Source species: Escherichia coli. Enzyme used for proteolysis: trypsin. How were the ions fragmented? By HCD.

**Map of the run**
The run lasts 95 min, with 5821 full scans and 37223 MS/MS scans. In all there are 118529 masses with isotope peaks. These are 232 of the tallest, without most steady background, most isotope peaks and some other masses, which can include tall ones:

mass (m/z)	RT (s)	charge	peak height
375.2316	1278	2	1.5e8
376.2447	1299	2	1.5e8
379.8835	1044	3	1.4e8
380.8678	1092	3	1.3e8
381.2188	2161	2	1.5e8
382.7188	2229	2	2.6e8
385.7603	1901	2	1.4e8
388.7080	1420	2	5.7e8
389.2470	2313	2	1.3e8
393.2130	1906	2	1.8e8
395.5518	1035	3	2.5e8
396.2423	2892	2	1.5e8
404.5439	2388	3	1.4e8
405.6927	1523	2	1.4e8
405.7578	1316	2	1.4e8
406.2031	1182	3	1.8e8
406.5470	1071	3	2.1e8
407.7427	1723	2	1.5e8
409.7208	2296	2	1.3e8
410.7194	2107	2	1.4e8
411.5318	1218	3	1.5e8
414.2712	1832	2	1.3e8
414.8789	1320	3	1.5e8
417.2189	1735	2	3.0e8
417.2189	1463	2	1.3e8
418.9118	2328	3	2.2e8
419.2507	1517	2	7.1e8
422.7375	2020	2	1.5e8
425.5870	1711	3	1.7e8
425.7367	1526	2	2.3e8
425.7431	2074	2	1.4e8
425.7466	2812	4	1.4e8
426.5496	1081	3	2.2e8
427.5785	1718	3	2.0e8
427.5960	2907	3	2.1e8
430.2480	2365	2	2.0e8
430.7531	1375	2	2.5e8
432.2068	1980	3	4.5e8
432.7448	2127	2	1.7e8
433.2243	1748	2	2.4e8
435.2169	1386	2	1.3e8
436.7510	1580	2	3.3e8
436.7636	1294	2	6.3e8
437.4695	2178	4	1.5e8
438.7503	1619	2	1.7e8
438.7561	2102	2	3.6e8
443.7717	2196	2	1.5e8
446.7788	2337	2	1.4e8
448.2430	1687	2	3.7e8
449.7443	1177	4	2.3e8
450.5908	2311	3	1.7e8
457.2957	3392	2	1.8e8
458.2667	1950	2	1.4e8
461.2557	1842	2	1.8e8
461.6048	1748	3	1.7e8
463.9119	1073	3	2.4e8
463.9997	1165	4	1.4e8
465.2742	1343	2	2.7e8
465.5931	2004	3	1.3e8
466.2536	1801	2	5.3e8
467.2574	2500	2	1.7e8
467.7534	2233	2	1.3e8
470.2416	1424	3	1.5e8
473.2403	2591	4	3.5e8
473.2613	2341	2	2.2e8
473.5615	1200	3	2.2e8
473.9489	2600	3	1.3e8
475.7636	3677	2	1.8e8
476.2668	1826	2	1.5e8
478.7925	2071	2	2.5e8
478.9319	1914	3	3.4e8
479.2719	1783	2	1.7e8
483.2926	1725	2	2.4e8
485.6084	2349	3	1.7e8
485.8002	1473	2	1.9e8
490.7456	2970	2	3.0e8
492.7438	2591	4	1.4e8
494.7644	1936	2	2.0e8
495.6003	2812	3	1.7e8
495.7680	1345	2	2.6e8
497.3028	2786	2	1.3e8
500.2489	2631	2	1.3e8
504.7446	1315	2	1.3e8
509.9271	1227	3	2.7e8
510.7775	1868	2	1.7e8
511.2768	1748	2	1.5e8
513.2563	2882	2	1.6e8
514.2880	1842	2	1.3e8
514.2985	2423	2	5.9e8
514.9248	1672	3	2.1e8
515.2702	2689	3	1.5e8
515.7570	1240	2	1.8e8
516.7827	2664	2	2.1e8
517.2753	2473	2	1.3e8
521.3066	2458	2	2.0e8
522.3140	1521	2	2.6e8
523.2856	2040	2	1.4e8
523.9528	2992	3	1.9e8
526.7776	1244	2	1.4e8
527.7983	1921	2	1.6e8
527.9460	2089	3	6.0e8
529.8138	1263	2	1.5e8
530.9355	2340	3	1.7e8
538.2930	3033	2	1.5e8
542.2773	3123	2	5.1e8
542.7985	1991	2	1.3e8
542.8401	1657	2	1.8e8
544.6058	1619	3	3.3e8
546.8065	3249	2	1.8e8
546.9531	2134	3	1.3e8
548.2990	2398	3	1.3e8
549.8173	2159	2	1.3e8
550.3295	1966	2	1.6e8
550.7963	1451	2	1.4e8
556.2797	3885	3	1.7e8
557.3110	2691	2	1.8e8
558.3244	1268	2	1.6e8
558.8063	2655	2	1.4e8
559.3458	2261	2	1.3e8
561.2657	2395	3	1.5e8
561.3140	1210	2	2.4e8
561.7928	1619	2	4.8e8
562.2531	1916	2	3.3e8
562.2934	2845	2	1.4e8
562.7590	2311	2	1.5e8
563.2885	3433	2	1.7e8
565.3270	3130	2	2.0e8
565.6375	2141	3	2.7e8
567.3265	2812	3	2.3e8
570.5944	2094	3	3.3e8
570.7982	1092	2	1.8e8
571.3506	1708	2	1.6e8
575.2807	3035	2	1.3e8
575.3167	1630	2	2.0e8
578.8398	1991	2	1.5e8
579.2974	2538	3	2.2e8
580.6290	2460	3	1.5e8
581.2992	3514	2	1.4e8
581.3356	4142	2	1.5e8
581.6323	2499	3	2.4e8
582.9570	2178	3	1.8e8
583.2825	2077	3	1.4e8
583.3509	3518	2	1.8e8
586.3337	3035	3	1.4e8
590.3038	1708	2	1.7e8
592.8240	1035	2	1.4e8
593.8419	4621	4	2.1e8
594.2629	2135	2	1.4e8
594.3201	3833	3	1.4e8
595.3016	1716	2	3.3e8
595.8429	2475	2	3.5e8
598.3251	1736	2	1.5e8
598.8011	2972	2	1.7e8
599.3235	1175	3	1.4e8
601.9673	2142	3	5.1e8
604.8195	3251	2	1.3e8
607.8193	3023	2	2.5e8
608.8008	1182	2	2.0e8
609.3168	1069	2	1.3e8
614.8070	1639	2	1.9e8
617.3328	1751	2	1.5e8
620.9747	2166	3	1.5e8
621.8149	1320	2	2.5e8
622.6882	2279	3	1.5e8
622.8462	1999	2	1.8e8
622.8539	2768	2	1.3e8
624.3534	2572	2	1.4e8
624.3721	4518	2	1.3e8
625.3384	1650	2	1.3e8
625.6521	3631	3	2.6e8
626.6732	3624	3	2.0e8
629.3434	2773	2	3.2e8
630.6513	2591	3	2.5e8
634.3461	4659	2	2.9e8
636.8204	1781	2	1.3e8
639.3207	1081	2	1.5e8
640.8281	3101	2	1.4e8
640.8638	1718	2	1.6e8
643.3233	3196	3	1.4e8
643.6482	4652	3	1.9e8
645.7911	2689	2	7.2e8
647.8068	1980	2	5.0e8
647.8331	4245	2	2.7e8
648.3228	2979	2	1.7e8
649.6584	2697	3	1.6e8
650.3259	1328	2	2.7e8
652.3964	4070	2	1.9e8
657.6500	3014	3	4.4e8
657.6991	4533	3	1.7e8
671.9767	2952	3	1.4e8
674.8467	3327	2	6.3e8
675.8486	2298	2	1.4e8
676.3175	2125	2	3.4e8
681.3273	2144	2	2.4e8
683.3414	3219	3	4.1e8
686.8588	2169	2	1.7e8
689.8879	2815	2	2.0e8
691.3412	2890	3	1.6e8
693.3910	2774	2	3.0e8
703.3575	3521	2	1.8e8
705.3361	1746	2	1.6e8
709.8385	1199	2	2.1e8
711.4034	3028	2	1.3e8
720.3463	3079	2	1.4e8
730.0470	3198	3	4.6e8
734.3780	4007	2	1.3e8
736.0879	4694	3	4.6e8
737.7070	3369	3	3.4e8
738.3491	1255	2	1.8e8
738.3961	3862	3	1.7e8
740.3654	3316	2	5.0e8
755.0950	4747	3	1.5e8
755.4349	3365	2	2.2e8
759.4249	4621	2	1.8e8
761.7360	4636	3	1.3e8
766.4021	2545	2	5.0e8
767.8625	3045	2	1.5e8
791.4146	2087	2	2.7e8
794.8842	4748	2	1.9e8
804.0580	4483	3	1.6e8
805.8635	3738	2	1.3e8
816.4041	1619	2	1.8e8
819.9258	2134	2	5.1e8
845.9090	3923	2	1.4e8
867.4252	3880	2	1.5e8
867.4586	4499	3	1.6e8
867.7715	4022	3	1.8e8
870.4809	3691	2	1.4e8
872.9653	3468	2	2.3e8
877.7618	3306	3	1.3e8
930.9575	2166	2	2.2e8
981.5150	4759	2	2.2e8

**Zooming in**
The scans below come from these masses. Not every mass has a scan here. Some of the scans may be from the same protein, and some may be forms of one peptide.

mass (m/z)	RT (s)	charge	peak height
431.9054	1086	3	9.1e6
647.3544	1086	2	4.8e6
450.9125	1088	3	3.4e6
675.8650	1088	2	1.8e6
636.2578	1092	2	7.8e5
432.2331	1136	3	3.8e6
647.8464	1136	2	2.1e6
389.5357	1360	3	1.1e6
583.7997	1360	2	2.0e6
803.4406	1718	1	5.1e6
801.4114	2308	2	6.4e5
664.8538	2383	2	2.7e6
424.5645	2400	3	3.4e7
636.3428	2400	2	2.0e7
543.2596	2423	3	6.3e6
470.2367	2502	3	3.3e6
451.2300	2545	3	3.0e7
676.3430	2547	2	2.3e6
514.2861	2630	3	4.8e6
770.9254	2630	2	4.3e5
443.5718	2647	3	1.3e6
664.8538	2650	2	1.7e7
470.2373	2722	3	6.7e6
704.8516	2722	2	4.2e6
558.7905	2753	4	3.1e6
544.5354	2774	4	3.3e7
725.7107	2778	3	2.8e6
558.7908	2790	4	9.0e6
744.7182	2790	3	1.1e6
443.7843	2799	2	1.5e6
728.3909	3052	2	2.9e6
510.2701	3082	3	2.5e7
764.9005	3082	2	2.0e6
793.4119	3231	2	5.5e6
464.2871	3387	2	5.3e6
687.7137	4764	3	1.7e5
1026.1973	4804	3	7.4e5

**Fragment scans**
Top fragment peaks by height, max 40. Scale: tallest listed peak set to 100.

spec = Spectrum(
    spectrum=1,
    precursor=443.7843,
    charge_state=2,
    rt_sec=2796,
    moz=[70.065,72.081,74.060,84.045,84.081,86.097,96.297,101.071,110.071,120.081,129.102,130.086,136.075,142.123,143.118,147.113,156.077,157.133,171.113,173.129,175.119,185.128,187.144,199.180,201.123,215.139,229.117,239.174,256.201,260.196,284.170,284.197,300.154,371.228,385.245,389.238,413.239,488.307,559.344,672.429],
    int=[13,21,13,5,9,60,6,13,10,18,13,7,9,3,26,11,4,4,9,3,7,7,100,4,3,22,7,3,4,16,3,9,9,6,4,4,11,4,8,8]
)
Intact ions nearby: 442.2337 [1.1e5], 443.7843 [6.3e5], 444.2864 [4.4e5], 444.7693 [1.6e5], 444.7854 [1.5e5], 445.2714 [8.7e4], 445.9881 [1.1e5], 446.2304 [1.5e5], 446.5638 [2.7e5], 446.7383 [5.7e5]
Sequences that fit:
- TLLAVEIK	confident
Assignments:
mz,ion
147.113,y1
260.196,y2
389.238,y3
488.307,y4
559.344,y5
672.429,y6
215.139,b2
129.102,y1-18
130.086,y1-17
371.228,y3-18
74.060,a1
187.144,a2
143.118,int. AV-28
157.133,int. LA-28
171.113,int. AV
185.128,int. LA
201.123,int. VE-28
229.117,int. VE
284.197,int. LAV
300.154,int. AVE
413.239,int. LAVE
72.081,immonium V
84.045,immonium E-18
84.081,immonium K-17
86.097,immonium L/I

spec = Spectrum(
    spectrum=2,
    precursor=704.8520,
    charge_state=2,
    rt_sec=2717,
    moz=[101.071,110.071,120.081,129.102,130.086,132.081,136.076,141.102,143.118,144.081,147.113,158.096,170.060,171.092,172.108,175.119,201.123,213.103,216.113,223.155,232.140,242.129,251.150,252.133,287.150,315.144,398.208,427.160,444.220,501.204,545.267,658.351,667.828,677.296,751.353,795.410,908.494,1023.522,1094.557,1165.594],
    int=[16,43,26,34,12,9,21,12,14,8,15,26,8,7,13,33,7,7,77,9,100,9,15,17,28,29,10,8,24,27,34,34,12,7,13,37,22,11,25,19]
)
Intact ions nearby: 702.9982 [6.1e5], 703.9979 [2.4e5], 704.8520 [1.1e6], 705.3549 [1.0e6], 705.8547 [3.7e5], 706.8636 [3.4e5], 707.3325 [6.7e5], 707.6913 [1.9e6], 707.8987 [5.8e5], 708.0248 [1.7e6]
Sequences that fit:
- [Carbamidomethyl]-WAADIHITPDGR	fairly confident
Assignments:
mz,ion
175.119,y1
232.140,y2
444.220,y4
545.267,y5
658.351,y6
795.410,y7
398.208,y7^2+
908.494,y8
1023.522,y9
1094.557,y10
1165.594,y11
315.144,b2
501.204,b4
751.353,b6
216.113,a1
287.150,a2
223.155,int. IH-28
251.150,int. IH
110.071,immonium H

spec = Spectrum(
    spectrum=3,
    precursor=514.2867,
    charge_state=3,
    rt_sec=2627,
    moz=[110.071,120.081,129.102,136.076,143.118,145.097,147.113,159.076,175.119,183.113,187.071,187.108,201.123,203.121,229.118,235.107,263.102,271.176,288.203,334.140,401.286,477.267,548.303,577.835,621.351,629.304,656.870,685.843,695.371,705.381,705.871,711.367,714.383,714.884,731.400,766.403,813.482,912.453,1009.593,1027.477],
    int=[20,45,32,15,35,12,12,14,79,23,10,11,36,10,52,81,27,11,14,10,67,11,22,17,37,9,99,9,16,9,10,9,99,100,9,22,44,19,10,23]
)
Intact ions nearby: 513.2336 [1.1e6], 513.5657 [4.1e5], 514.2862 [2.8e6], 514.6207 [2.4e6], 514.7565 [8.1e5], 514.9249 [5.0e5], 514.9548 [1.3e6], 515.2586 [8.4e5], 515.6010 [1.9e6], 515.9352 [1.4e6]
Sequences that fit:
- IDASQGRPSIDLLR	confident
Assignments:
mz,ion
175.119,y1
288.203,y2
401.286,y3
813.482,y7
577.835,y10^2+
621.351,y11^2+
656.870,y12^2+
714.383,y13^2+
229.118,b2
912.453,b9
271.176,y2-17
705.381,y13-18^2+
705.871,y13-17^2+
201.123,a2
159.076,int. AS
187.071,int. DA
714.884,y13^2+ isotope

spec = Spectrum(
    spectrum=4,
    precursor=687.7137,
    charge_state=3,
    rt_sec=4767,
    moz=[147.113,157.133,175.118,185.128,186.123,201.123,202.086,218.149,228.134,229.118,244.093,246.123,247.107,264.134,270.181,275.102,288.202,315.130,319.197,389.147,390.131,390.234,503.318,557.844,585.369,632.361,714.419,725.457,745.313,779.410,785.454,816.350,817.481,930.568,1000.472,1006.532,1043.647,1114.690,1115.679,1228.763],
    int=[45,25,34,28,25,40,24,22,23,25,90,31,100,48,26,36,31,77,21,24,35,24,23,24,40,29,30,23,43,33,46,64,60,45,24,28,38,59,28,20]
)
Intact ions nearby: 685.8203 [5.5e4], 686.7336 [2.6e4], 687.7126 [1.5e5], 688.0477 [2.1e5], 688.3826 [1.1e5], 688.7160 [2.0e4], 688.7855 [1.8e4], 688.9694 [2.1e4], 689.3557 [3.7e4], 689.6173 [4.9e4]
Sequences that fit: unidentified

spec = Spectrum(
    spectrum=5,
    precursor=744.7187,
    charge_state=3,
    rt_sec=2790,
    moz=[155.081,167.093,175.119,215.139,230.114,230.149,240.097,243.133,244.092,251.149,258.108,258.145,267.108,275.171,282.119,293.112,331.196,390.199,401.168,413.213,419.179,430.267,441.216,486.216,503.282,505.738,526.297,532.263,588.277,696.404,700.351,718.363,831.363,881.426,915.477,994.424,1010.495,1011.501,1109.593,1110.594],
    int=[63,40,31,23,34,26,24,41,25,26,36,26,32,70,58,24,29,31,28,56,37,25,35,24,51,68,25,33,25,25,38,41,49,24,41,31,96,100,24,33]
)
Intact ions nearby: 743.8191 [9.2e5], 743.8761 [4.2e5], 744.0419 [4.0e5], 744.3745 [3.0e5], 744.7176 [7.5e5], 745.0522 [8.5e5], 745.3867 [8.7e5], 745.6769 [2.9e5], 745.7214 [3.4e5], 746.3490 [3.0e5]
Sequences that fit:
- [Carbamidomethyl]-SHHISVYEIVGEQGLLHEK	tentative
- SH[Carbamidomethyl]HISVYEIVGEQGLLHEK	doubtful
Assignments under the best match:
mz,ion
413.213,y3
526.297,y4
696.404,y6
1109.593,y10
282.119,b2
419.179,b3
532.263,b4
718.363,b6
881.426,b7
441.216,b7^2+
505.738,b8^2+
258.145,y2-18
401.168,b3-18
700.351,b6-18

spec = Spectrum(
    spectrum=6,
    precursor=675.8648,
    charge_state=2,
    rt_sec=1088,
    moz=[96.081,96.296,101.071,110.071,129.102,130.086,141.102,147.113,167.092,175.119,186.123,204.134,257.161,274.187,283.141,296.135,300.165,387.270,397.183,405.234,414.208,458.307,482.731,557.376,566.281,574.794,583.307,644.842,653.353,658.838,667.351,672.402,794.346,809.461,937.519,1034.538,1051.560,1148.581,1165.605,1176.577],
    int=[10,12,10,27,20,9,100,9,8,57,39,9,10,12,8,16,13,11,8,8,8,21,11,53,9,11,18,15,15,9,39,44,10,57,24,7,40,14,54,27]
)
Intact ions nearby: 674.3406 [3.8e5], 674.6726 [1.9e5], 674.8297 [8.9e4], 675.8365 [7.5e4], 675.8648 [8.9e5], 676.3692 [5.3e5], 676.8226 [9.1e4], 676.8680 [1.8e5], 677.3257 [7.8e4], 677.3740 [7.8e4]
Sequences that fit:
- [Carbamidomethyl]-KNNQHDVAIVR	fairly confident
Assignments:
mz,ion
175.119,y1
274.187,y2
387.270,y3
458.307,y4
557.376,y5
672.402,y6
809.461,y7
405.234,y7^2+
937.519,y8
1051.560,y9
1165.605,y10
583.307,y10^2+
186.123,b1
300.165,b2
414.208,b3
794.346,b6
482.731,b8^2+
257.161,y2-17
1034.538,y9-17
1148.581,y10-17
574.794,y10-17^2+
283.141,b2-17
397.183,b3-17
667.351,precursor-17^2+
101.071,immonium Q
110.071,immonium H

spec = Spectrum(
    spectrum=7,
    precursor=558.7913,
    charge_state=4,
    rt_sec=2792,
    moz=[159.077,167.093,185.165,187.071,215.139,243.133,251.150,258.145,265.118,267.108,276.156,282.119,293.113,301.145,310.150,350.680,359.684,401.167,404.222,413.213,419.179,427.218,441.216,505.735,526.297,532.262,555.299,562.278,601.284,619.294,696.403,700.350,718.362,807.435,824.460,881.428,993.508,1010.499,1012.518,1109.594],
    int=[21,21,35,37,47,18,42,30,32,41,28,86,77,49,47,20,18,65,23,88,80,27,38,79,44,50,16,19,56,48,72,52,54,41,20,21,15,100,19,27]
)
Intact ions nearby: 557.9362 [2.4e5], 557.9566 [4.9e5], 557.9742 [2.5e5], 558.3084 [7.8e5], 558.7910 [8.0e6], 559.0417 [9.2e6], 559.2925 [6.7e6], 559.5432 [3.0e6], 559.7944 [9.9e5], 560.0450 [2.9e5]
Sequences that fit:
- [Carbamidomethyl]-SHHISVYEIVGEQGLLHEK	leaning
- SH[Carbamidomethyl]HISVYEIVGEQGLLHEK	doubtful
Assignments under the best match:
mz,ion
276.156,y2
413.213,y3
526.297,y4
696.403,y6
824.460,y7
1109.594,y10
555.299,y10^2+
807.435,y14^2+
282.119,b2
419.179,b3
532.262,b4
619.294,b5
310.150,b5^2+
718.362,b6
359.684,b6^2+
881.428,b7
441.216,b7^2+
505.735,b8^2+
562.278,b9^2+
427.218,b11^3+
258.145,y2-18
404.222,y7-17^2+
993.508,y9-17
401.167,b3-18
601.284,b5-18
301.145,b5-18^2+
700.350,b6-18
350.680,b6-18^2+
159.077,int. GE-28
187.071,int. GE
215.139,int. EI-28
243.133,int. EI
251.150,int. HI
265.118,int. YE-28
267.108,int. HE
293.113,int. YE

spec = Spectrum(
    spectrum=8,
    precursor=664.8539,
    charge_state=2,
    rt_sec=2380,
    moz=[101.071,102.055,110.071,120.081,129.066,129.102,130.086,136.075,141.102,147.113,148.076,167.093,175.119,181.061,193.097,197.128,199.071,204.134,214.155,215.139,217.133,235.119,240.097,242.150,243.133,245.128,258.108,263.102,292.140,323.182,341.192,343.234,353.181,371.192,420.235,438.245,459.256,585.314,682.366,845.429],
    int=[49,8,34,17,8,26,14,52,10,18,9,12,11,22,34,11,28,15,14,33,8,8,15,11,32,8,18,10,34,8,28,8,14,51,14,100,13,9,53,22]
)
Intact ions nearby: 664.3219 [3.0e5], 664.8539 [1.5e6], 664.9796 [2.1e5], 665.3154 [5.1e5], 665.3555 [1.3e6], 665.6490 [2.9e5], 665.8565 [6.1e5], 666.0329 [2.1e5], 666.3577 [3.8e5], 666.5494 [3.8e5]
Sequences that fit:
- IEQLYPFPH[Carbamidomethyl]K	leaning
Assignments:
mz,ion
147.113,y1
341.192,y2
438.245,y3
585.314,y4
682.366,y5
845.429,y6
243.133,b2
371.192,b3
129.102,y1-18
130.086,y1-17
323.182,y2-18
420.235,y3-18
353.181,b3-18
215.139,a2
214.155,int. QL-28
217.133,int. PF-28
240.097,int. EQ-18
242.150,int. QL
245.128,int. PF
258.108,int. EQ
292.140,int. PH[Carbamidomethyl]
101.071,immonium Q
102.055,immonium E
110.071,immonium H
120.081,immonium F
136.075,immonium Y

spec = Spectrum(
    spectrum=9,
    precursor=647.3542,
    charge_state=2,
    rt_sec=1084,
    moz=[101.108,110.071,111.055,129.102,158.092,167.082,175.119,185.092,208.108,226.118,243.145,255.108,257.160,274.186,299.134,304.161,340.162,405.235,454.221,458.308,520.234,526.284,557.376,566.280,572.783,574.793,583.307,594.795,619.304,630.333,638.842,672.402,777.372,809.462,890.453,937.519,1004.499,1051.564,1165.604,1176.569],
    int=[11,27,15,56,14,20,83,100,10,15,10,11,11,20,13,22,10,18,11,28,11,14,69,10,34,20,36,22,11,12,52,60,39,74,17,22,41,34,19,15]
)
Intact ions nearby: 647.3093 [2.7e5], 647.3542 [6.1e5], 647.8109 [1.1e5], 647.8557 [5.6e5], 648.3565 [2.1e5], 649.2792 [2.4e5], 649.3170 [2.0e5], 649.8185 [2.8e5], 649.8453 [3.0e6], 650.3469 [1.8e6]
Against scan 6, this peptide measures about 57.02 Da lighter. Shared peaks include that scan's y5, y6, y7, y7^2+, y8, y9, y10 and y10^2+. Moved by the same mass, divided by the ion's charge: that scan's b2 to 243.145, b8^2+ to 454.221.
Sequences that fit:
- KNNQHDVAIVR	confident
Assignments:
mz,ion
175.119,y1
274.186,y2
458.308,y4
557.376,y5
672.402,y6
809.462,y7
405.235,y7^2+
937.519,y8
1051.564,y9
526.284,y9^2+
1165.604,y10
583.307,y10^2+
243.145,b2
454.221,b8^2+
158.092,y1-17
257.160,y2-17
574.793,y10-17^2+
226.118,b2-17
340.162,b3-17
101.108,a1
638.842,precursor-17^2+
110.071,immonium H

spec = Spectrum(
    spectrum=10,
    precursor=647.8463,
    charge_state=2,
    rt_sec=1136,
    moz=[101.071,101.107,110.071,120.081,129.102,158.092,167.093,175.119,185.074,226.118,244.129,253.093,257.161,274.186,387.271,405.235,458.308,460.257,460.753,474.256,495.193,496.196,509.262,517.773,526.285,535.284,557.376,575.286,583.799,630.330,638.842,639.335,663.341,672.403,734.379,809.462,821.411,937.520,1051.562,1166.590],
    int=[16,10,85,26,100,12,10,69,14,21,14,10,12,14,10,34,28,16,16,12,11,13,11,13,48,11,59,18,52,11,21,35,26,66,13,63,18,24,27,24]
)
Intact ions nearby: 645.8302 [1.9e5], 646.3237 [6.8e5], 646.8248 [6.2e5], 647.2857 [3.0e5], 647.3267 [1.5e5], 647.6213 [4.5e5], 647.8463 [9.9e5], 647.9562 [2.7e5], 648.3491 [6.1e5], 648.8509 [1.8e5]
Compared with scan 9, the neutral mass is about 0.98 Da heavier. Recurring here: scan 9's y4, y5, y6, y7, y7^2+, y8, y9 and y9^2+. Shifted by that mass, divided by the ion's charge: that scan's b2 to 244.129, y10 to 1166.590, y10^2+ to 583.799.
Sequences that fit:
- KN[Deamidated]NQHDVAIVR	confident
Assignments:
mz,ion
175.119,y1
274.186,y2
387.271,y3
458.308,y4
557.376,y5
672.403,y6
809.462,y7
405.235,y7^2+
937.520,y8
1051.562,y9
526.285,y9^2+
1166.590,y10
583.799,y10^2+
244.129,b2
158.092,y1-17
257.161,y2-17
460.257,y8-18^2+
460.753,y8-17^2+
517.773,y9-17^2+
575.286,y10-17^2+
226.118,b2-18
101.107,a1
638.842,precursor-18^2+
639.335,precursor-17^2+
253.093,int. HD
495.193,int. N[Deamidated]NQH
101.071,immonium Q
110.071,immonium H

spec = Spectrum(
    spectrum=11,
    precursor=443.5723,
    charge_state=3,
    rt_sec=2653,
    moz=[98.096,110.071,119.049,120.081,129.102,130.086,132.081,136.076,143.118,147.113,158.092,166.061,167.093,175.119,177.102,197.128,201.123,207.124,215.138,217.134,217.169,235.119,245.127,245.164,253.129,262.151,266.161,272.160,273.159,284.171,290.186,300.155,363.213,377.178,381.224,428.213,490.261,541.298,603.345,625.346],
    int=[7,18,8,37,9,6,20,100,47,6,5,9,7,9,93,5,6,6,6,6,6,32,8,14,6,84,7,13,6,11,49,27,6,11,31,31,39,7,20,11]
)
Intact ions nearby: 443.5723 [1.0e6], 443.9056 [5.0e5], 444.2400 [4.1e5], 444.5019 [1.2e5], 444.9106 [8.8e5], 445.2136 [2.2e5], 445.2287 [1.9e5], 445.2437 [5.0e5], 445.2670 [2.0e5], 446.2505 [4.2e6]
Sequences that fit:
- [Carbamidomethyl]-IEQLYPFPHK	leaning
Assignments:
mz,ion
147.113,y1
284.171,y2
381.224,y3
625.346,y5
300.155,b2
428.213,b3
541.298,b4
129.102,y1-18
130.086,y1-17
266.161,y2-18
363.213,y3-18
143.118,a1
272.160,a2
207.124,int. PH-28
217.134,int. PF-28
235.119,int. PH
245.127,int. PF
110.071,immonium H
120.081,immonium F
136.076,immonium Y

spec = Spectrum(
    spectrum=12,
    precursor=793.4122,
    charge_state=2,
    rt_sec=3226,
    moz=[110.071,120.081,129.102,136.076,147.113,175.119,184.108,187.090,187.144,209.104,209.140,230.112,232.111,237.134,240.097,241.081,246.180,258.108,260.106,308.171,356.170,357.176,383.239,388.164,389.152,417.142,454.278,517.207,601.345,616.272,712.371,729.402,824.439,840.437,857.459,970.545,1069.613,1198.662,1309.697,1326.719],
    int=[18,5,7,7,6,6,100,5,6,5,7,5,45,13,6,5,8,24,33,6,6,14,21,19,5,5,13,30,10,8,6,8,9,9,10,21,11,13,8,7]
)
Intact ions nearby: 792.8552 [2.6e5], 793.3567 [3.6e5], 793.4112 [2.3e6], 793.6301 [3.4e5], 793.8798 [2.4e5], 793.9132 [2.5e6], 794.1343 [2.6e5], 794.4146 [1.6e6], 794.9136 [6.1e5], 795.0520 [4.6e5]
Sequences that fit:
- [Carbamidomethyl]-AMQEVLQQFAHVK	leaning
Assignments:
mz,ion
147.113,y1
246.180,y2
383.239,y3
454.278,y4
601.345,y5
729.402,y6
857.459,y7
970.545,y8
1069.613,y9
1198.662,y10
1326.719,y11
260.106,b2
388.164,b3
517.207,b4
616.272,b5
129.102,y1-18
712.371,y6-17
840.437,y7-17
1309.697,y11-17
232.111,a2
209.104,int. AH
209.140,int. HV-28
230.112,int. QE-28
237.134,int. HV
240.097,int. QE-18
258.108,int. QE
308.171,int. AHV
356.170,int. FAH
357.176,int. QEV
110.071,immonium H
120.081,immonium F

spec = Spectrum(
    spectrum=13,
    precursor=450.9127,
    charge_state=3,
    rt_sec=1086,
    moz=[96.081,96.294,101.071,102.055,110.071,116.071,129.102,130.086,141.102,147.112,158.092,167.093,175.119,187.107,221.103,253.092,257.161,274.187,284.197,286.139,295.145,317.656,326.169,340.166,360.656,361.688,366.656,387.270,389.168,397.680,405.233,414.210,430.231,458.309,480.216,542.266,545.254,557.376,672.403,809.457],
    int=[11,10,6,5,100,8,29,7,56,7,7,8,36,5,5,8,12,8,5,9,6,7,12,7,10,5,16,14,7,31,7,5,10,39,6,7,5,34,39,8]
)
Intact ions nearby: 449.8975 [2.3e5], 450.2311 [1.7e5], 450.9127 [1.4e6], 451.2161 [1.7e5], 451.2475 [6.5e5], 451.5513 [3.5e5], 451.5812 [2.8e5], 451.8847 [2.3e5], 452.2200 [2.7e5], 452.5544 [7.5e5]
Sequences that fit:
- [Carbamidomethyl]-KNNQHDVAIVR	tentative
Assignments:
mz,ion
175.119,y1
274.187,y2
387.270,y3
458.309,y4
557.376,y5
672.403,y6
809.457,y7
405.233,y7^2+
414.210,b3
542.266,b4
340.166,b5^2+
397.680,b6^2+
158.092,y1-17
257.161,y2-17
389.168,b6-17^2+
253.092,int. HD
284.197,int. VAI
286.139,int. DVA
480.216,int. QHDV
101.071,immonium Q
110.071,immonium H

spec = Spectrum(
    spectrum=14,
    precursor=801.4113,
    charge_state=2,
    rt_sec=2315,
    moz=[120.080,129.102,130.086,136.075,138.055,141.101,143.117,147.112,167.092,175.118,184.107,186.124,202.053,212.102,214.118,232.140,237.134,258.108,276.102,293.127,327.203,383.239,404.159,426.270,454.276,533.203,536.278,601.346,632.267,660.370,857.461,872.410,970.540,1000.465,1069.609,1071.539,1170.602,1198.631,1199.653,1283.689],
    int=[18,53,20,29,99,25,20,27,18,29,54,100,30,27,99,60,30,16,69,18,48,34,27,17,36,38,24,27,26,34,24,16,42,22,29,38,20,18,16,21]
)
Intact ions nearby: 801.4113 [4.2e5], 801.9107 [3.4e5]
Sequences that fit:
- [Carbamidomethyl]-AM[Oxidation]QEVLQQFAHVK	fairly confident
Assignments:
mz,ion
147.112,y1
383.239,y3
454.276,y4
601.346,y5
857.461,y7
970.540,y8
1069.609,y9
276.102,b2
404.159,b3
533.203,b4
632.267,b5
129.102,y1-18
130.086,y1-17
212.102,b2-64
120.080,immonium F

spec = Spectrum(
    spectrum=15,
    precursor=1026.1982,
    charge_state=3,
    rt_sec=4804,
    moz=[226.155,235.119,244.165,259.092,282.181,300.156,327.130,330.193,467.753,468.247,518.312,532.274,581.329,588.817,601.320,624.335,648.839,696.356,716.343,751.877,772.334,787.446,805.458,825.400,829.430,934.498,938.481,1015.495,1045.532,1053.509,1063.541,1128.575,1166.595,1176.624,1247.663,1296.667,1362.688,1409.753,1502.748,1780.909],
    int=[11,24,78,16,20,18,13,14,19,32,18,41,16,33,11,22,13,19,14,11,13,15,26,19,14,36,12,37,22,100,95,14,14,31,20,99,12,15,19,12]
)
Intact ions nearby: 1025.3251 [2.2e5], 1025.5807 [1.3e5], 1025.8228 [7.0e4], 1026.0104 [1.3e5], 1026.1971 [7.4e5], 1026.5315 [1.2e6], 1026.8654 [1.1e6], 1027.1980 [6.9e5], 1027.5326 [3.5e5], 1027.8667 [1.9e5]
Sequences that fit:
- HPLAVSSLEELAN[Deamidated]GTFLPAIGEIDELDPK	confident
Assignments:
mz,ion
244.165,y2
601.320,y5
716.343,y6
829.430,y7
1015.495,y9
1128.575,y10
1296.667,y12
648.839,y12^2+
1409.753,y13
235.119,b2
518.312,b5
805.458,b8
934.498,b9
467.753,b9^2+
1063.541,b10
532.274,b10^2+
1176.624,b11
588.817,b11^2+
1247.663,b12
624.335,b12^2+
1362.688,b13
1780.909,b17
226.155,y2-18
330.193,b3-18
787.446,b8-18
1045.532,b10-18
1502.748,b15-18
751.877,b15-18^2+
259.092,int. EE
282.181,int. PLA
300.156,int. LAN[Deamidated]
468.247,int. PAIGE
581.329,int. PAIGEI

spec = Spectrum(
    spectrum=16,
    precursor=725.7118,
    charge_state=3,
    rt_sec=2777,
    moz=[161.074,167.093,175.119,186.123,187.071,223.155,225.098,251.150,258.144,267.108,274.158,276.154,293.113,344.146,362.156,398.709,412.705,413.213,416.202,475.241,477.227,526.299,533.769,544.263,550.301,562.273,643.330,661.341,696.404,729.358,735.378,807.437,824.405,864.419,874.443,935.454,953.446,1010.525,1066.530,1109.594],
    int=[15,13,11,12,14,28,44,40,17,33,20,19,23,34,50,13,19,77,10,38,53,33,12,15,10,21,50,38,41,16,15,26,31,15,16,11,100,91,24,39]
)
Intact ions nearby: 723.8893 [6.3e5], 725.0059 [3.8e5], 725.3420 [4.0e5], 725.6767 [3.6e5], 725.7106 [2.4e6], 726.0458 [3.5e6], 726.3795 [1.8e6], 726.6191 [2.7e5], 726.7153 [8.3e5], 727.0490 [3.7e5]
Sequences that fit:
- SHHISVYEIVGEQGLLHEK	confident
Assignments:
mz,ion
276.154,y2
413.213,y3
526.299,y4
696.404,y6
1010.525,y9
1109.594,y10
807.437,y14^2+
225.098,b2
362.156,b3
475.241,b4
562.273,b5
661.341,b6
824.405,b7
412.705,b7^2+
953.446,b8
477.227,b8^2+
1066.530,b9
533.769,b9^2+
258.144,y2-18
344.146,b3-18
544.263,b5-18
643.330,b6-18
187.071,int. GE
223.155,int. HI-28
251.150,int. HI
267.108,int. HE
293.113,int. YE

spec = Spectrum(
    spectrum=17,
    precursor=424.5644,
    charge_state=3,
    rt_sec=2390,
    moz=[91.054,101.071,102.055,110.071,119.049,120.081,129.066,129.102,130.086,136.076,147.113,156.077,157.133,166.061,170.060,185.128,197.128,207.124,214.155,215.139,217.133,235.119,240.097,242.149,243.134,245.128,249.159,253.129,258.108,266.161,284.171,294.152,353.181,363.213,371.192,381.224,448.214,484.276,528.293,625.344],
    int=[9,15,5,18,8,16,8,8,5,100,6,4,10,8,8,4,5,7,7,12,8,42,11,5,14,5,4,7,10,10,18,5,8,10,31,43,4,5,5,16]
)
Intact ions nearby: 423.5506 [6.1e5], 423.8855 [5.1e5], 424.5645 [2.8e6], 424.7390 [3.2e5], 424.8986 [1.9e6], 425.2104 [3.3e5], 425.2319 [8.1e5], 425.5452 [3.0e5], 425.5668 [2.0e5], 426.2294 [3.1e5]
Sequences that fit:
- IEQLYPFPHK	confident
Assignments:
mz,ion
147.113,y1
284.171,y2
381.224,y3
528.293,y4
625.344,y5
243.134,b2
371.192,b3
484.276,b4
129.102,y1-18
130.086,y1-17
266.161,y2-18
363.213,y3-18
353.181,b3-18
215.139,a2
207.124,int. PH-28
214.155,int. QL-28
217.133,int. PF-28
235.119,int. PH
240.097,int. EQ-18
242.149,int. QL
245.128,int. PF
258.108,int. EQ
101.071,immonium Q
102.055,immonium E
110.071,immonium H
120.081,immonium F
136.076,immonium Y

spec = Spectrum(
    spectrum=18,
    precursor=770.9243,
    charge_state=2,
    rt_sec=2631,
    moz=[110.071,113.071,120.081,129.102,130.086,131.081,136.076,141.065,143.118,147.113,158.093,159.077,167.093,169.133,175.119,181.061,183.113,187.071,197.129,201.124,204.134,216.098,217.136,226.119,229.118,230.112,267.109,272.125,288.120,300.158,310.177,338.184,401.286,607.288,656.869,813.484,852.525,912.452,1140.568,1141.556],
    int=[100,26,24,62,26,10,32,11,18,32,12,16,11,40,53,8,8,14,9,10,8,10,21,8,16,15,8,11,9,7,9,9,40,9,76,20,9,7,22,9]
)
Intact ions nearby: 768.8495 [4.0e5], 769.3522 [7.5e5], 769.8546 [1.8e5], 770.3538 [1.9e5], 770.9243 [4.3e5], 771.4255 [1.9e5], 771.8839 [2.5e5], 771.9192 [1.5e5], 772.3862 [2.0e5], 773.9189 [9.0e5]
The same neutral mass as scan 3, in a different charge state and at about the same time. The peaks in common include that scan's b2, b9, y1, y3, y7 and y12^2+.
Sequences that fit:
- IDASQGRPSIDLLR	fairly confident
Assignments:
mz,ion
175.119,y1
401.286,y3
813.484,y7
656.869,y12^2+
229.118,b2
300.158,b3
912.452,b9
1140.568,b11
158.093,y1-17
201.124,a2

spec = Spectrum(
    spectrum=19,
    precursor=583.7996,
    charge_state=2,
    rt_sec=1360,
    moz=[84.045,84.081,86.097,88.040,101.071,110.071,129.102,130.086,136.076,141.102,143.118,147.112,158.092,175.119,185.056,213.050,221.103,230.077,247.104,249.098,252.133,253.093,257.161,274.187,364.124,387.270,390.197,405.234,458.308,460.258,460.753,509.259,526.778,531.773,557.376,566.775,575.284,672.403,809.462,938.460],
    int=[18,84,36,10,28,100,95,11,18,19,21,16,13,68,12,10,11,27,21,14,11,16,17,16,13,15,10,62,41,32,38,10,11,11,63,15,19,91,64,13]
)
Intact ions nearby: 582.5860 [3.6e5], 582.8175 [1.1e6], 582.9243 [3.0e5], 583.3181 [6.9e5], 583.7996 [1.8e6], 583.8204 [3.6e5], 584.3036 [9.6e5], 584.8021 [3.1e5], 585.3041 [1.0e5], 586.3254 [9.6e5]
Against scan 10, this peptide measures about 128.09 Da lighter. Recurring here: scan 10's y1, y2, y3, y4, y5, y6, y7 and y7^2+.
Sequences that fit:
- NN[Deamidated]QHDVAIVR	fairly confident
- N[Deamidated]NQHDVAIVR	doubtful
Assignments under the best match:
mz,ion
175.119,y1
274.187,y2
387.270,y3
458.308,y4
557.376,y5
672.403,y6
809.462,y7
405.234,y7^2+
526.778,y9^2+
230.077,b2
158.092,y1-17
257.161,y2-17
460.258,y8-18^2+
460.753,y8-17^2+
213.050,b2-17
575.284,precursor-17^2+
253.093,int. HD
84.045,immonium Q-17
86.097,immonium L/I
88.040,immonium D
101.071,immonium Q
110.071,immonium H

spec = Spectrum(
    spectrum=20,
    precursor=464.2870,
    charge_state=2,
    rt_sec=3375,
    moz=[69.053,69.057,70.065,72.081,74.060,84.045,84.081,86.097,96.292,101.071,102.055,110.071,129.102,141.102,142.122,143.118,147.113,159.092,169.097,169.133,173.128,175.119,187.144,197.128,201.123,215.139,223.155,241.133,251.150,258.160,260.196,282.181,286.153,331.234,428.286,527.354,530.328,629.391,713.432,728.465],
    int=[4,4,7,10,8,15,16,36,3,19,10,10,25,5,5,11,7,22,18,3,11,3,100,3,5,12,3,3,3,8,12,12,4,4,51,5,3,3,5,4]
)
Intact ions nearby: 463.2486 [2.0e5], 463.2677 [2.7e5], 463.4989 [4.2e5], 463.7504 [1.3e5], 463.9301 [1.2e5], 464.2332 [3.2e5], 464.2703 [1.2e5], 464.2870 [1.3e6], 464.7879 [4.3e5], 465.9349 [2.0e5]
Sequences that fit:
- TLWVPALK	confident
Assignments:
mz,ion
147.113,y1
260.196,y2
331.234,y3
428.286,y4
527.354,y5
713.432,y6
215.139,b2
129.102,y1-18
197.128,b2-18
74.060,a1
187.144,a2
141.102,int. PA-28
169.097,int. PA
258.160,int. WV-28
282.181,int. PAL
286.153,int. WV
70.065,immonium P
72.081,immonium V
84.081,immonium K-17
86.097,immonium L/I
159.092,immonium W

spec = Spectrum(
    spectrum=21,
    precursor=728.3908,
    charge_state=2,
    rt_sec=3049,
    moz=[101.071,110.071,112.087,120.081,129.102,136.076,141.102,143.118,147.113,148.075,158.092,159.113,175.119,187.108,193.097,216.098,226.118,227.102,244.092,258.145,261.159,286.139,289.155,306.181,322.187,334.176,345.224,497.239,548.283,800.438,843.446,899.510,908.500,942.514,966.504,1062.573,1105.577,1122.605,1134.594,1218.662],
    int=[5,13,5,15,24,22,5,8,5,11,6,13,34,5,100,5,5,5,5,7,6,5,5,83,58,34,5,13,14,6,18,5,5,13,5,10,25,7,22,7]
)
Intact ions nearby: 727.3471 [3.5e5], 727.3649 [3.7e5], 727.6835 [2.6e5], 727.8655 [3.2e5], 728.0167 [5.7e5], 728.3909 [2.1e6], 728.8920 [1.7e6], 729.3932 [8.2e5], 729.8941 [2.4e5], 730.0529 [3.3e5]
Sequences that fit:
- [Carbamidomethyl]-YLYVGVRPEFR	leaning
Assignments:
mz,ion
175.119,y1
322.187,y2
548.283,y4
1122.605,y9
334.176,b2
497.239,b3
908.500,b7
1134.594,b9
158.092,y1-17
843.446,y7-17
942.514,y8-17
1105.577,y9-17
1218.662,y10-17
193.097,a1
306.181,a2
227.102,int. PE
112.087,immonium R-17
120.081,immonium F
136.076,immonium Y

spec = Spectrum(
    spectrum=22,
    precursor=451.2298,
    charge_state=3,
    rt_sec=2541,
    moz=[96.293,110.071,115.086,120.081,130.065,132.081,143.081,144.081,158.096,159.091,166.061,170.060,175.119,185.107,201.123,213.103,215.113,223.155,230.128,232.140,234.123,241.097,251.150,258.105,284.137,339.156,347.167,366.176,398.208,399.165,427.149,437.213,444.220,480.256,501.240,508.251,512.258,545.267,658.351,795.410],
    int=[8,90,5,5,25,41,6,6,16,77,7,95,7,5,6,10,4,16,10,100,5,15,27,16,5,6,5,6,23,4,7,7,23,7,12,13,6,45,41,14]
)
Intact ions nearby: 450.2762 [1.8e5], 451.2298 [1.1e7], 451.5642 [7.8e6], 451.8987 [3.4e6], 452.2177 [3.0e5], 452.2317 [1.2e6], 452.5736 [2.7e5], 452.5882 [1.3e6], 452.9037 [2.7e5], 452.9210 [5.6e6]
Compared with scan 2, this peptide measures about 57.02 Da lighter. Recurring here: scan 2's y1, y2, y4, y5, y6, y7 and y7^2+.
Sequences that fit:
- WAADIHITPDGR	confident
Assignments:
mz,ion
175.119,y1
232.140,y2
347.167,y3
444.220,y4
545.267,y5
658.351,y6
795.410,y7
398.208,y7^2+
215.113,y2-17
230.128,a2
115.086,int. AA-28
143.081,int. AA
223.155,int. IH-28
251.150,int. IH
366.176,int. DIH
437.213,int. ADIH
110.071,immonium H
159.091,immonium W

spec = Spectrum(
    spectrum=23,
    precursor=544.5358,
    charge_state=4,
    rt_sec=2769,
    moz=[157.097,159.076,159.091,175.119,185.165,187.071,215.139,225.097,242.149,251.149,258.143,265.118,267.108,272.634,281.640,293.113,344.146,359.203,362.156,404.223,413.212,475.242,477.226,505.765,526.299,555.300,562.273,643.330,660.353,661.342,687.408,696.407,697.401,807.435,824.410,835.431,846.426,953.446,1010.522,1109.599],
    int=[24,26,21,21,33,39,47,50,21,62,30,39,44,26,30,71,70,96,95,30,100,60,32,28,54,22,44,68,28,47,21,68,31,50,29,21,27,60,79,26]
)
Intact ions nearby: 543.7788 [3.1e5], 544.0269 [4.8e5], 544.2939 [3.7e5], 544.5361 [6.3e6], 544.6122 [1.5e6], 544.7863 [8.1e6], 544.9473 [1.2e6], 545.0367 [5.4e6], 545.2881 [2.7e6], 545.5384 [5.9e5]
The same neutral mass as scan 16, in a different charge state and at about the same time. Recurring here: scan 16's b8, b8^2+, y3, y4, y6, y9, y10 and y14^2+.
Sequences that fit:
- SHHISVYEIVGEQGLLHEK	confident
Assignments:
mz,ion
413.212,y3
526.299,y4
696.407,y6
1010.522,y9
505.765,y9^2+
1109.599,y10
555.300,y10^2+
807.435,y14^2+
225.097,b2
362.156,b3
475.242,b4
562.273,b5
281.640,b5^2+
661.342,b6
824.410,b7
953.446,b8
477.226,b8^2+
258.143,y2-18
404.223,y7-17^2+
344.146,b3-18
272.634,b5-18^2+
643.330,b6-18
157.097,int. VG
159.076,int. GE-28
187.071,int. GE
251.149,int. HI
265.118,int. YE-28
267.108,int. HE
293.113,int. YE

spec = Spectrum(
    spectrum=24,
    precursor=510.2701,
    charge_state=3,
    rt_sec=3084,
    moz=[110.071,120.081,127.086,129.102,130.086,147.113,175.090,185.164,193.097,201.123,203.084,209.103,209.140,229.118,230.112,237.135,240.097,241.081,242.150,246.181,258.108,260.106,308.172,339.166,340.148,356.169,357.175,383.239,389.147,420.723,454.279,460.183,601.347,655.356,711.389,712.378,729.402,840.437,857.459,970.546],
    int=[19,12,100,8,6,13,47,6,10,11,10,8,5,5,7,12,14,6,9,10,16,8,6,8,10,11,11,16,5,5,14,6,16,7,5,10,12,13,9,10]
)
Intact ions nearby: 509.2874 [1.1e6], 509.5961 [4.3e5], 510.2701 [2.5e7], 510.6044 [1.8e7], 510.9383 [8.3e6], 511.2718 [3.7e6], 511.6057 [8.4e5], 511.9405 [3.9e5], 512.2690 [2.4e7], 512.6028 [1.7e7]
Against scan 14, this peptide measures about 73.02 Da lighter. Recurring here: scan 14's y1, y3, y4, y5, y7 and y8. Shifted by that mass: that scan's b2 to 203.084, b4 to 460.183.
Sequences that fit:
- AMQEVLQQFAHVK	confident
Assignments:
mz,ion
147.113,y1
246.181,y2
383.239,y3
454.279,y4
601.347,y5
729.402,y6
857.459,y7
970.546,y8
203.084,b2
460.183,b4
129.102,y1-18
130.086,y1-17
712.378,y6-17
840.437,y7-17
420.723,y7-17^2+
175.090,a2
201.123,int. EV-28
209.103,int. AH
209.140,int. HV-28
229.118,int. EV
230.112,int. QE-28
237.135,int. HV
240.097,int. QE-18
242.150,int. LQ
258.108,int. QE
260.106,int. MQ
308.172,int. AHV
339.166,int. QEV-18
356.169,int. FAH
357.175,int. QEV
389.147,int. MQE
110.071,immonium H
120.081,immonium F

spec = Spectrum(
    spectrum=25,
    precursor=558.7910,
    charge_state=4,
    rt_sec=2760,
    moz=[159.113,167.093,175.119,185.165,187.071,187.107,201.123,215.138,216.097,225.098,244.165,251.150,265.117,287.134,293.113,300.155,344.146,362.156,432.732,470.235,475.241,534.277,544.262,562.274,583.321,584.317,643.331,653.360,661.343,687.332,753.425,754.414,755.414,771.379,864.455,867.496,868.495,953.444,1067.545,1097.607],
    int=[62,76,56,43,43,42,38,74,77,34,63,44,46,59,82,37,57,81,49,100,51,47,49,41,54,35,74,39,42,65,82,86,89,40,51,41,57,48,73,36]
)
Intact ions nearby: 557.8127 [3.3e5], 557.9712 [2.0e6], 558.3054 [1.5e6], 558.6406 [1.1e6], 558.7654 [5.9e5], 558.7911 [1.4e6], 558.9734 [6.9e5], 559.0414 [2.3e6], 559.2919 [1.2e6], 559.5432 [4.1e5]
Against scan 23, the neutral mass is about 57.02 Da heavier. Shared peaks include scan 23's b2, b3, b4, b5, b6 and b8. Moved by the same mass, divided by the ion's charge: that scan's y3 to 470.235, y4 to 583.321, y6 to 753.425, y9 to 1067.545, y9^2+ to 534.277.
Sequences that fit:
- SHHISVYEIVGEQGLLH[Carbamidomethyl]EK	leaning
- SHHISVYEIVGEQGLLHE[Carbamidomethyl]K	doubtful
Assignments under the best match:
mz,ion
470.235,y3
583.321,y4
753.425,y6
1067.545,y9
534.277,y9^2+
225.098,b2
362.156,b3
475.241,b4
562.274,b5
661.343,b6
953.444,b8
864.455,y7-17
432.732,y7-17^2+
344.146,b3-18
544.262,b5-18
643.331,b6-18
159.113,int. SV-28
187.071,int. GE
187.107,int. SV
201.123,int. IS
251.150,int. HI
265.117,int. YE-28
293.113,int. YE

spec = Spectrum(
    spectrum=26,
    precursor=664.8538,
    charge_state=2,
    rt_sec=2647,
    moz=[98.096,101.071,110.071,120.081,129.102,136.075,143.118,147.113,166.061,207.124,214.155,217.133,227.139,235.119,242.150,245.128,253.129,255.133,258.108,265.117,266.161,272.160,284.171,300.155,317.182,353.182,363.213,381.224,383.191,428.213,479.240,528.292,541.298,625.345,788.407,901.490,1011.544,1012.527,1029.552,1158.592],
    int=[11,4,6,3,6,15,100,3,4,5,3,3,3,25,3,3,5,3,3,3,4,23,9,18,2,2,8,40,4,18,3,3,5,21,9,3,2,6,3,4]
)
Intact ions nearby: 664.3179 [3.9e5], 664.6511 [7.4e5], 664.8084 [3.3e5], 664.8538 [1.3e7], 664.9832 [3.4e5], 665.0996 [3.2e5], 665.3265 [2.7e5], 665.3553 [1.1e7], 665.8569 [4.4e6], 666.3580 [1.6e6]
Against scan 17, this peptide measures about 57.02 Da heavier. Recurring here: scan 17's y1, y2, y3, y4 and y5. Moved by the same mass: that scan's b2 to 300.155, b3 to 428.213, b4 to 541.298.
Sequences that fit:
- [Carbamidomethyl]-IEQLYPFPHK	fairly confident
Assignments:
mz,ion
147.113,y1
284.171,y2
381.224,y3
528.292,y4
625.345,y5
788.407,y6
901.490,y7
1029.552,y8
1158.592,y9
300.155,b2
428.213,b3
541.298,b4
129.102,y1-18
266.161,y2-18
363.213,y3-18
1012.527,y8-17
143.118,a1
272.160,a2
207.124,int. PH-28
214.155,int. QL-28
217.133,int. PF-28
235.119,int. PH
242.150,int. QL
245.128,int. PF
258.108,int. EQ
479.240,int. PFPH
101.071,immonium Q
110.071,immonium H
120.081,immonium F
136.075,immonium Y

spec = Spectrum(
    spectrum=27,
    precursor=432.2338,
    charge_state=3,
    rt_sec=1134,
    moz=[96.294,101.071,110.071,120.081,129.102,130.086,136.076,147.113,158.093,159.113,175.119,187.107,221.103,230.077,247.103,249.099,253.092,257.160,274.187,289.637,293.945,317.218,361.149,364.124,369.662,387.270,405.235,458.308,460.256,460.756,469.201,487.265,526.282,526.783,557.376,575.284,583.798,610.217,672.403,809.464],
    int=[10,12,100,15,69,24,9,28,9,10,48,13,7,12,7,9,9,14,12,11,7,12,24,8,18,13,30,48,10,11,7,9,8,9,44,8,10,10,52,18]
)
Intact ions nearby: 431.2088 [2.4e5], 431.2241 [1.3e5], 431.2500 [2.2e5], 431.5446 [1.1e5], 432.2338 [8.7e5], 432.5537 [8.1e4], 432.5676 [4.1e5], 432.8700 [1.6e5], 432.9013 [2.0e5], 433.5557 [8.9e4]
The same neutral mass as scan 10, in a different charge state and at about the same time. Shared peaks include scan 10's y3, y4, y5, y6, y7, y7^2+, y9^2+ and y10^2+.
Sequences that fit:
- KN[Deamidated]NQHDVAIVR	leaning
- KNN[Deamidated]QHDVAIVR	doubtful
Assignments under the best match:
mz,ion
175.119,y1
274.187,y2
387.270,y3
458.308,y4
557.376,y5
672.403,y6
809.464,y7
405.235,y7^2+
526.282,y9^2+
583.798,y10^2+
369.662,b6^2+
158.093,y1-17
257.160,y2-17
460.256,y8-18^2+
575.284,y10-17^2+
469.201,b4-17
361.149,b6-17^2+
230.077,int. N[Deamidated]N
253.092,int. HD
101.071,immonium Q
110.071,immonium H
460.756,y8-18^2+ isotope
526.783,y9^2+ isotope

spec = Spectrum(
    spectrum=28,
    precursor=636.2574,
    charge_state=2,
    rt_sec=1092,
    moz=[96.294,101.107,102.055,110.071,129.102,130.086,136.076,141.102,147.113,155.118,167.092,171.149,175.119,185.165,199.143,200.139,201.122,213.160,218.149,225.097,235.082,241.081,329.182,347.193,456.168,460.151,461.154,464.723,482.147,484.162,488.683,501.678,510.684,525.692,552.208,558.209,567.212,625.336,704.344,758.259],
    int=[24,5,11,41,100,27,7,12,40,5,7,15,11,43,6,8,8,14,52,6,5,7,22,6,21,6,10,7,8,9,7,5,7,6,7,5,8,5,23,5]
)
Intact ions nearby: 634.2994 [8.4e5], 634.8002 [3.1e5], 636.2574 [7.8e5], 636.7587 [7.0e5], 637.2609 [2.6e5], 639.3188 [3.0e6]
Sequences that fit: unassigned

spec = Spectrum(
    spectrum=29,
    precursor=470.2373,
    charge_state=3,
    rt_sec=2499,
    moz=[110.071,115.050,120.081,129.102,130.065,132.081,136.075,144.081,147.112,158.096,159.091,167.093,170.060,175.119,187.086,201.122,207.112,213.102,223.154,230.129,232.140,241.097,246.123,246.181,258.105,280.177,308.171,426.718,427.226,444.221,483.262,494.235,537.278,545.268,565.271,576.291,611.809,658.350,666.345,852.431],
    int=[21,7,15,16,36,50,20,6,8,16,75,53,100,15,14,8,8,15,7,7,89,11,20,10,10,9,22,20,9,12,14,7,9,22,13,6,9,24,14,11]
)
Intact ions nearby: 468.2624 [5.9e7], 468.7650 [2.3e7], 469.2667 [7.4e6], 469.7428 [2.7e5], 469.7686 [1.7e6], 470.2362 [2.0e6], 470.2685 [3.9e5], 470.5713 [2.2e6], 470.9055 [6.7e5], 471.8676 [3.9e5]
Same neutral mass as scan 2, at another charge, but 4 min earlier. A modification may sit on another residue here, which would move the fragments between the two sites. Shared peaks include scan 2's y1, y2, y4, y5 and y6.
Sequences that fit:
- WAADIH[Carbamidomethyl]ITPDGR	fairly confident
Assignments:
mz,ion
175.119,y1
232.140,y2
444.221,y4
545.268,y5
658.350,y6
852.431,y7
426.718,y7^2+
483.262,y8^2+
576.291,y10^2+
611.809,y11^2+
230.129,a2
280.177,int. IH[Carbamidomethyl]-28
308.171,int. IH[Carbamidomethyl]
494.235,int. ADIH[Carbamidomethyl]
110.071,immonium H
159.091,immonium W

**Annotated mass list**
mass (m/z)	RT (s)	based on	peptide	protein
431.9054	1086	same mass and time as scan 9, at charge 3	KNNQHDVAIVR	sucA
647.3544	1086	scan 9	KNNQHDVAIVR	sucA
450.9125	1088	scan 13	[Carbamidomethyl]-KNNQHDVAIVR (only a guess)	sucA, if the peptide is right
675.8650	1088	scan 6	[Carbamidomethyl]-KNNQHDVAIVR	sucA
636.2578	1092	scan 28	no label	-
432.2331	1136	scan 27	KN[Deamidated]NQHDVAIVR (site uncertain)	sucA
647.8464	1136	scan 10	KN[Deamidated]NQHDVAIVR	sucA
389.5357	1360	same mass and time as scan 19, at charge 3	NN[Deamidated]QHDVAIVR (site uncertain)	sucA
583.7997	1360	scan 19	NN[Deamidated]QHDVAIVR (site uncertain)	sucA
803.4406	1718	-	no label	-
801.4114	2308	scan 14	[Carbamidomethyl]-AM[Oxidation]QEVLQQFAHVK	sucA
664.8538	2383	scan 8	IEQLYPFPH[Carbamidomethyl]K (uncertain)	sucA, if the peptide is right
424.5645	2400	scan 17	IEQLYPFPHK	sucA
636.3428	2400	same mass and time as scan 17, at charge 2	IEQLYPFPHK	sucA
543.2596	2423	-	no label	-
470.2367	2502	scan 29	WAADIH[Carbamidomethyl]ITPDGR	pgl
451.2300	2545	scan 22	WAADIHITPDGR	pgl
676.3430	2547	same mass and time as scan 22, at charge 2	WAADIHITPDGR	pgl
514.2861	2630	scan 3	IDASQGRPSIDLLR	lpoA
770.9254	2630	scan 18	IDASQGRPSIDLLR	lpoA
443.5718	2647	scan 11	[Carbamidomethyl]-IEQLYPFPHK (uncertain)	sucA, if the peptide is right
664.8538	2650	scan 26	[Carbamidomethyl]-IEQLYPFPHK	sucA
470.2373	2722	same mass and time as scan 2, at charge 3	[Carbamidomethyl]-WAADIHITPDGR	pgl
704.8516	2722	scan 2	[Carbamidomethyl]-WAADIHITPDGR	pgl
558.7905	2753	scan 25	SHHISVYEIVGEQGLLH[Carbamidomethyl]EK (uncertain)	pgl, if the peptide is right
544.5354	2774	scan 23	SHHISVYEIVGEQGLLHEK	pgl
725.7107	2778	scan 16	SHHISVYEIVGEQGLLHEK	pgl
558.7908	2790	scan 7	[Carbamidomethyl]-SHHISVYEIVGEQGLLHEK (uncertain)	pgl, if the peptide is right
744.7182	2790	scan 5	[Carbamidomethyl]-SHHISVYEIVGEQGLLHEK (uncertain)	pgl, if the peptide is right
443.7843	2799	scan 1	TLLAVEIK	lpoA
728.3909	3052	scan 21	[Carbamidomethyl]-YLYVGVRPEFR (uncertain)	pgl, if the peptide is right
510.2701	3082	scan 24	AMQEVLQQFAHVK	sucA
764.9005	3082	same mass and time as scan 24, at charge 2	AMQEVLQQFAHVK	sucA
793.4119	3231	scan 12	[Carbamidomethyl]-AMQEVLQQFAHVK (uncertain)	sucA, if the peptide is right
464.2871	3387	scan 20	TLWVPALK	pgl
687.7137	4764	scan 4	no label	-
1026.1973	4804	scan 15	HPLAVSSLEELAN[Deamidated]GTFLPAIGEIDELDPK	sucA

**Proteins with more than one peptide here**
- Scans 1, 3 and 18: 2 peptides of Penicillin-binding protein activator LpoA (lpoA, P45464). These scans cover residues 102-109 and 143-156 of its 678 residues.
- Scans 2, 16, 20, 22, 23 and 29: 3 peptides of 6-phosphogluconolactonase (pgl, Q8X926). These scans cover residues 140-147, 230-241 and 296-314 of its 331 residues. Scans 5, 7, 21 and 25 may belong here too.
- Scans 6, 9, 10, 14, 15, 17, 19, 24, 26 and 27: 5 peptides of 2-oxoglutarate dehydrogenase E1 component (sucA, P0AFG5). These scans cover residues 784-812 and 834-867 of its 933 residues. Scans 8, 11, 12 and 13 may belong here too.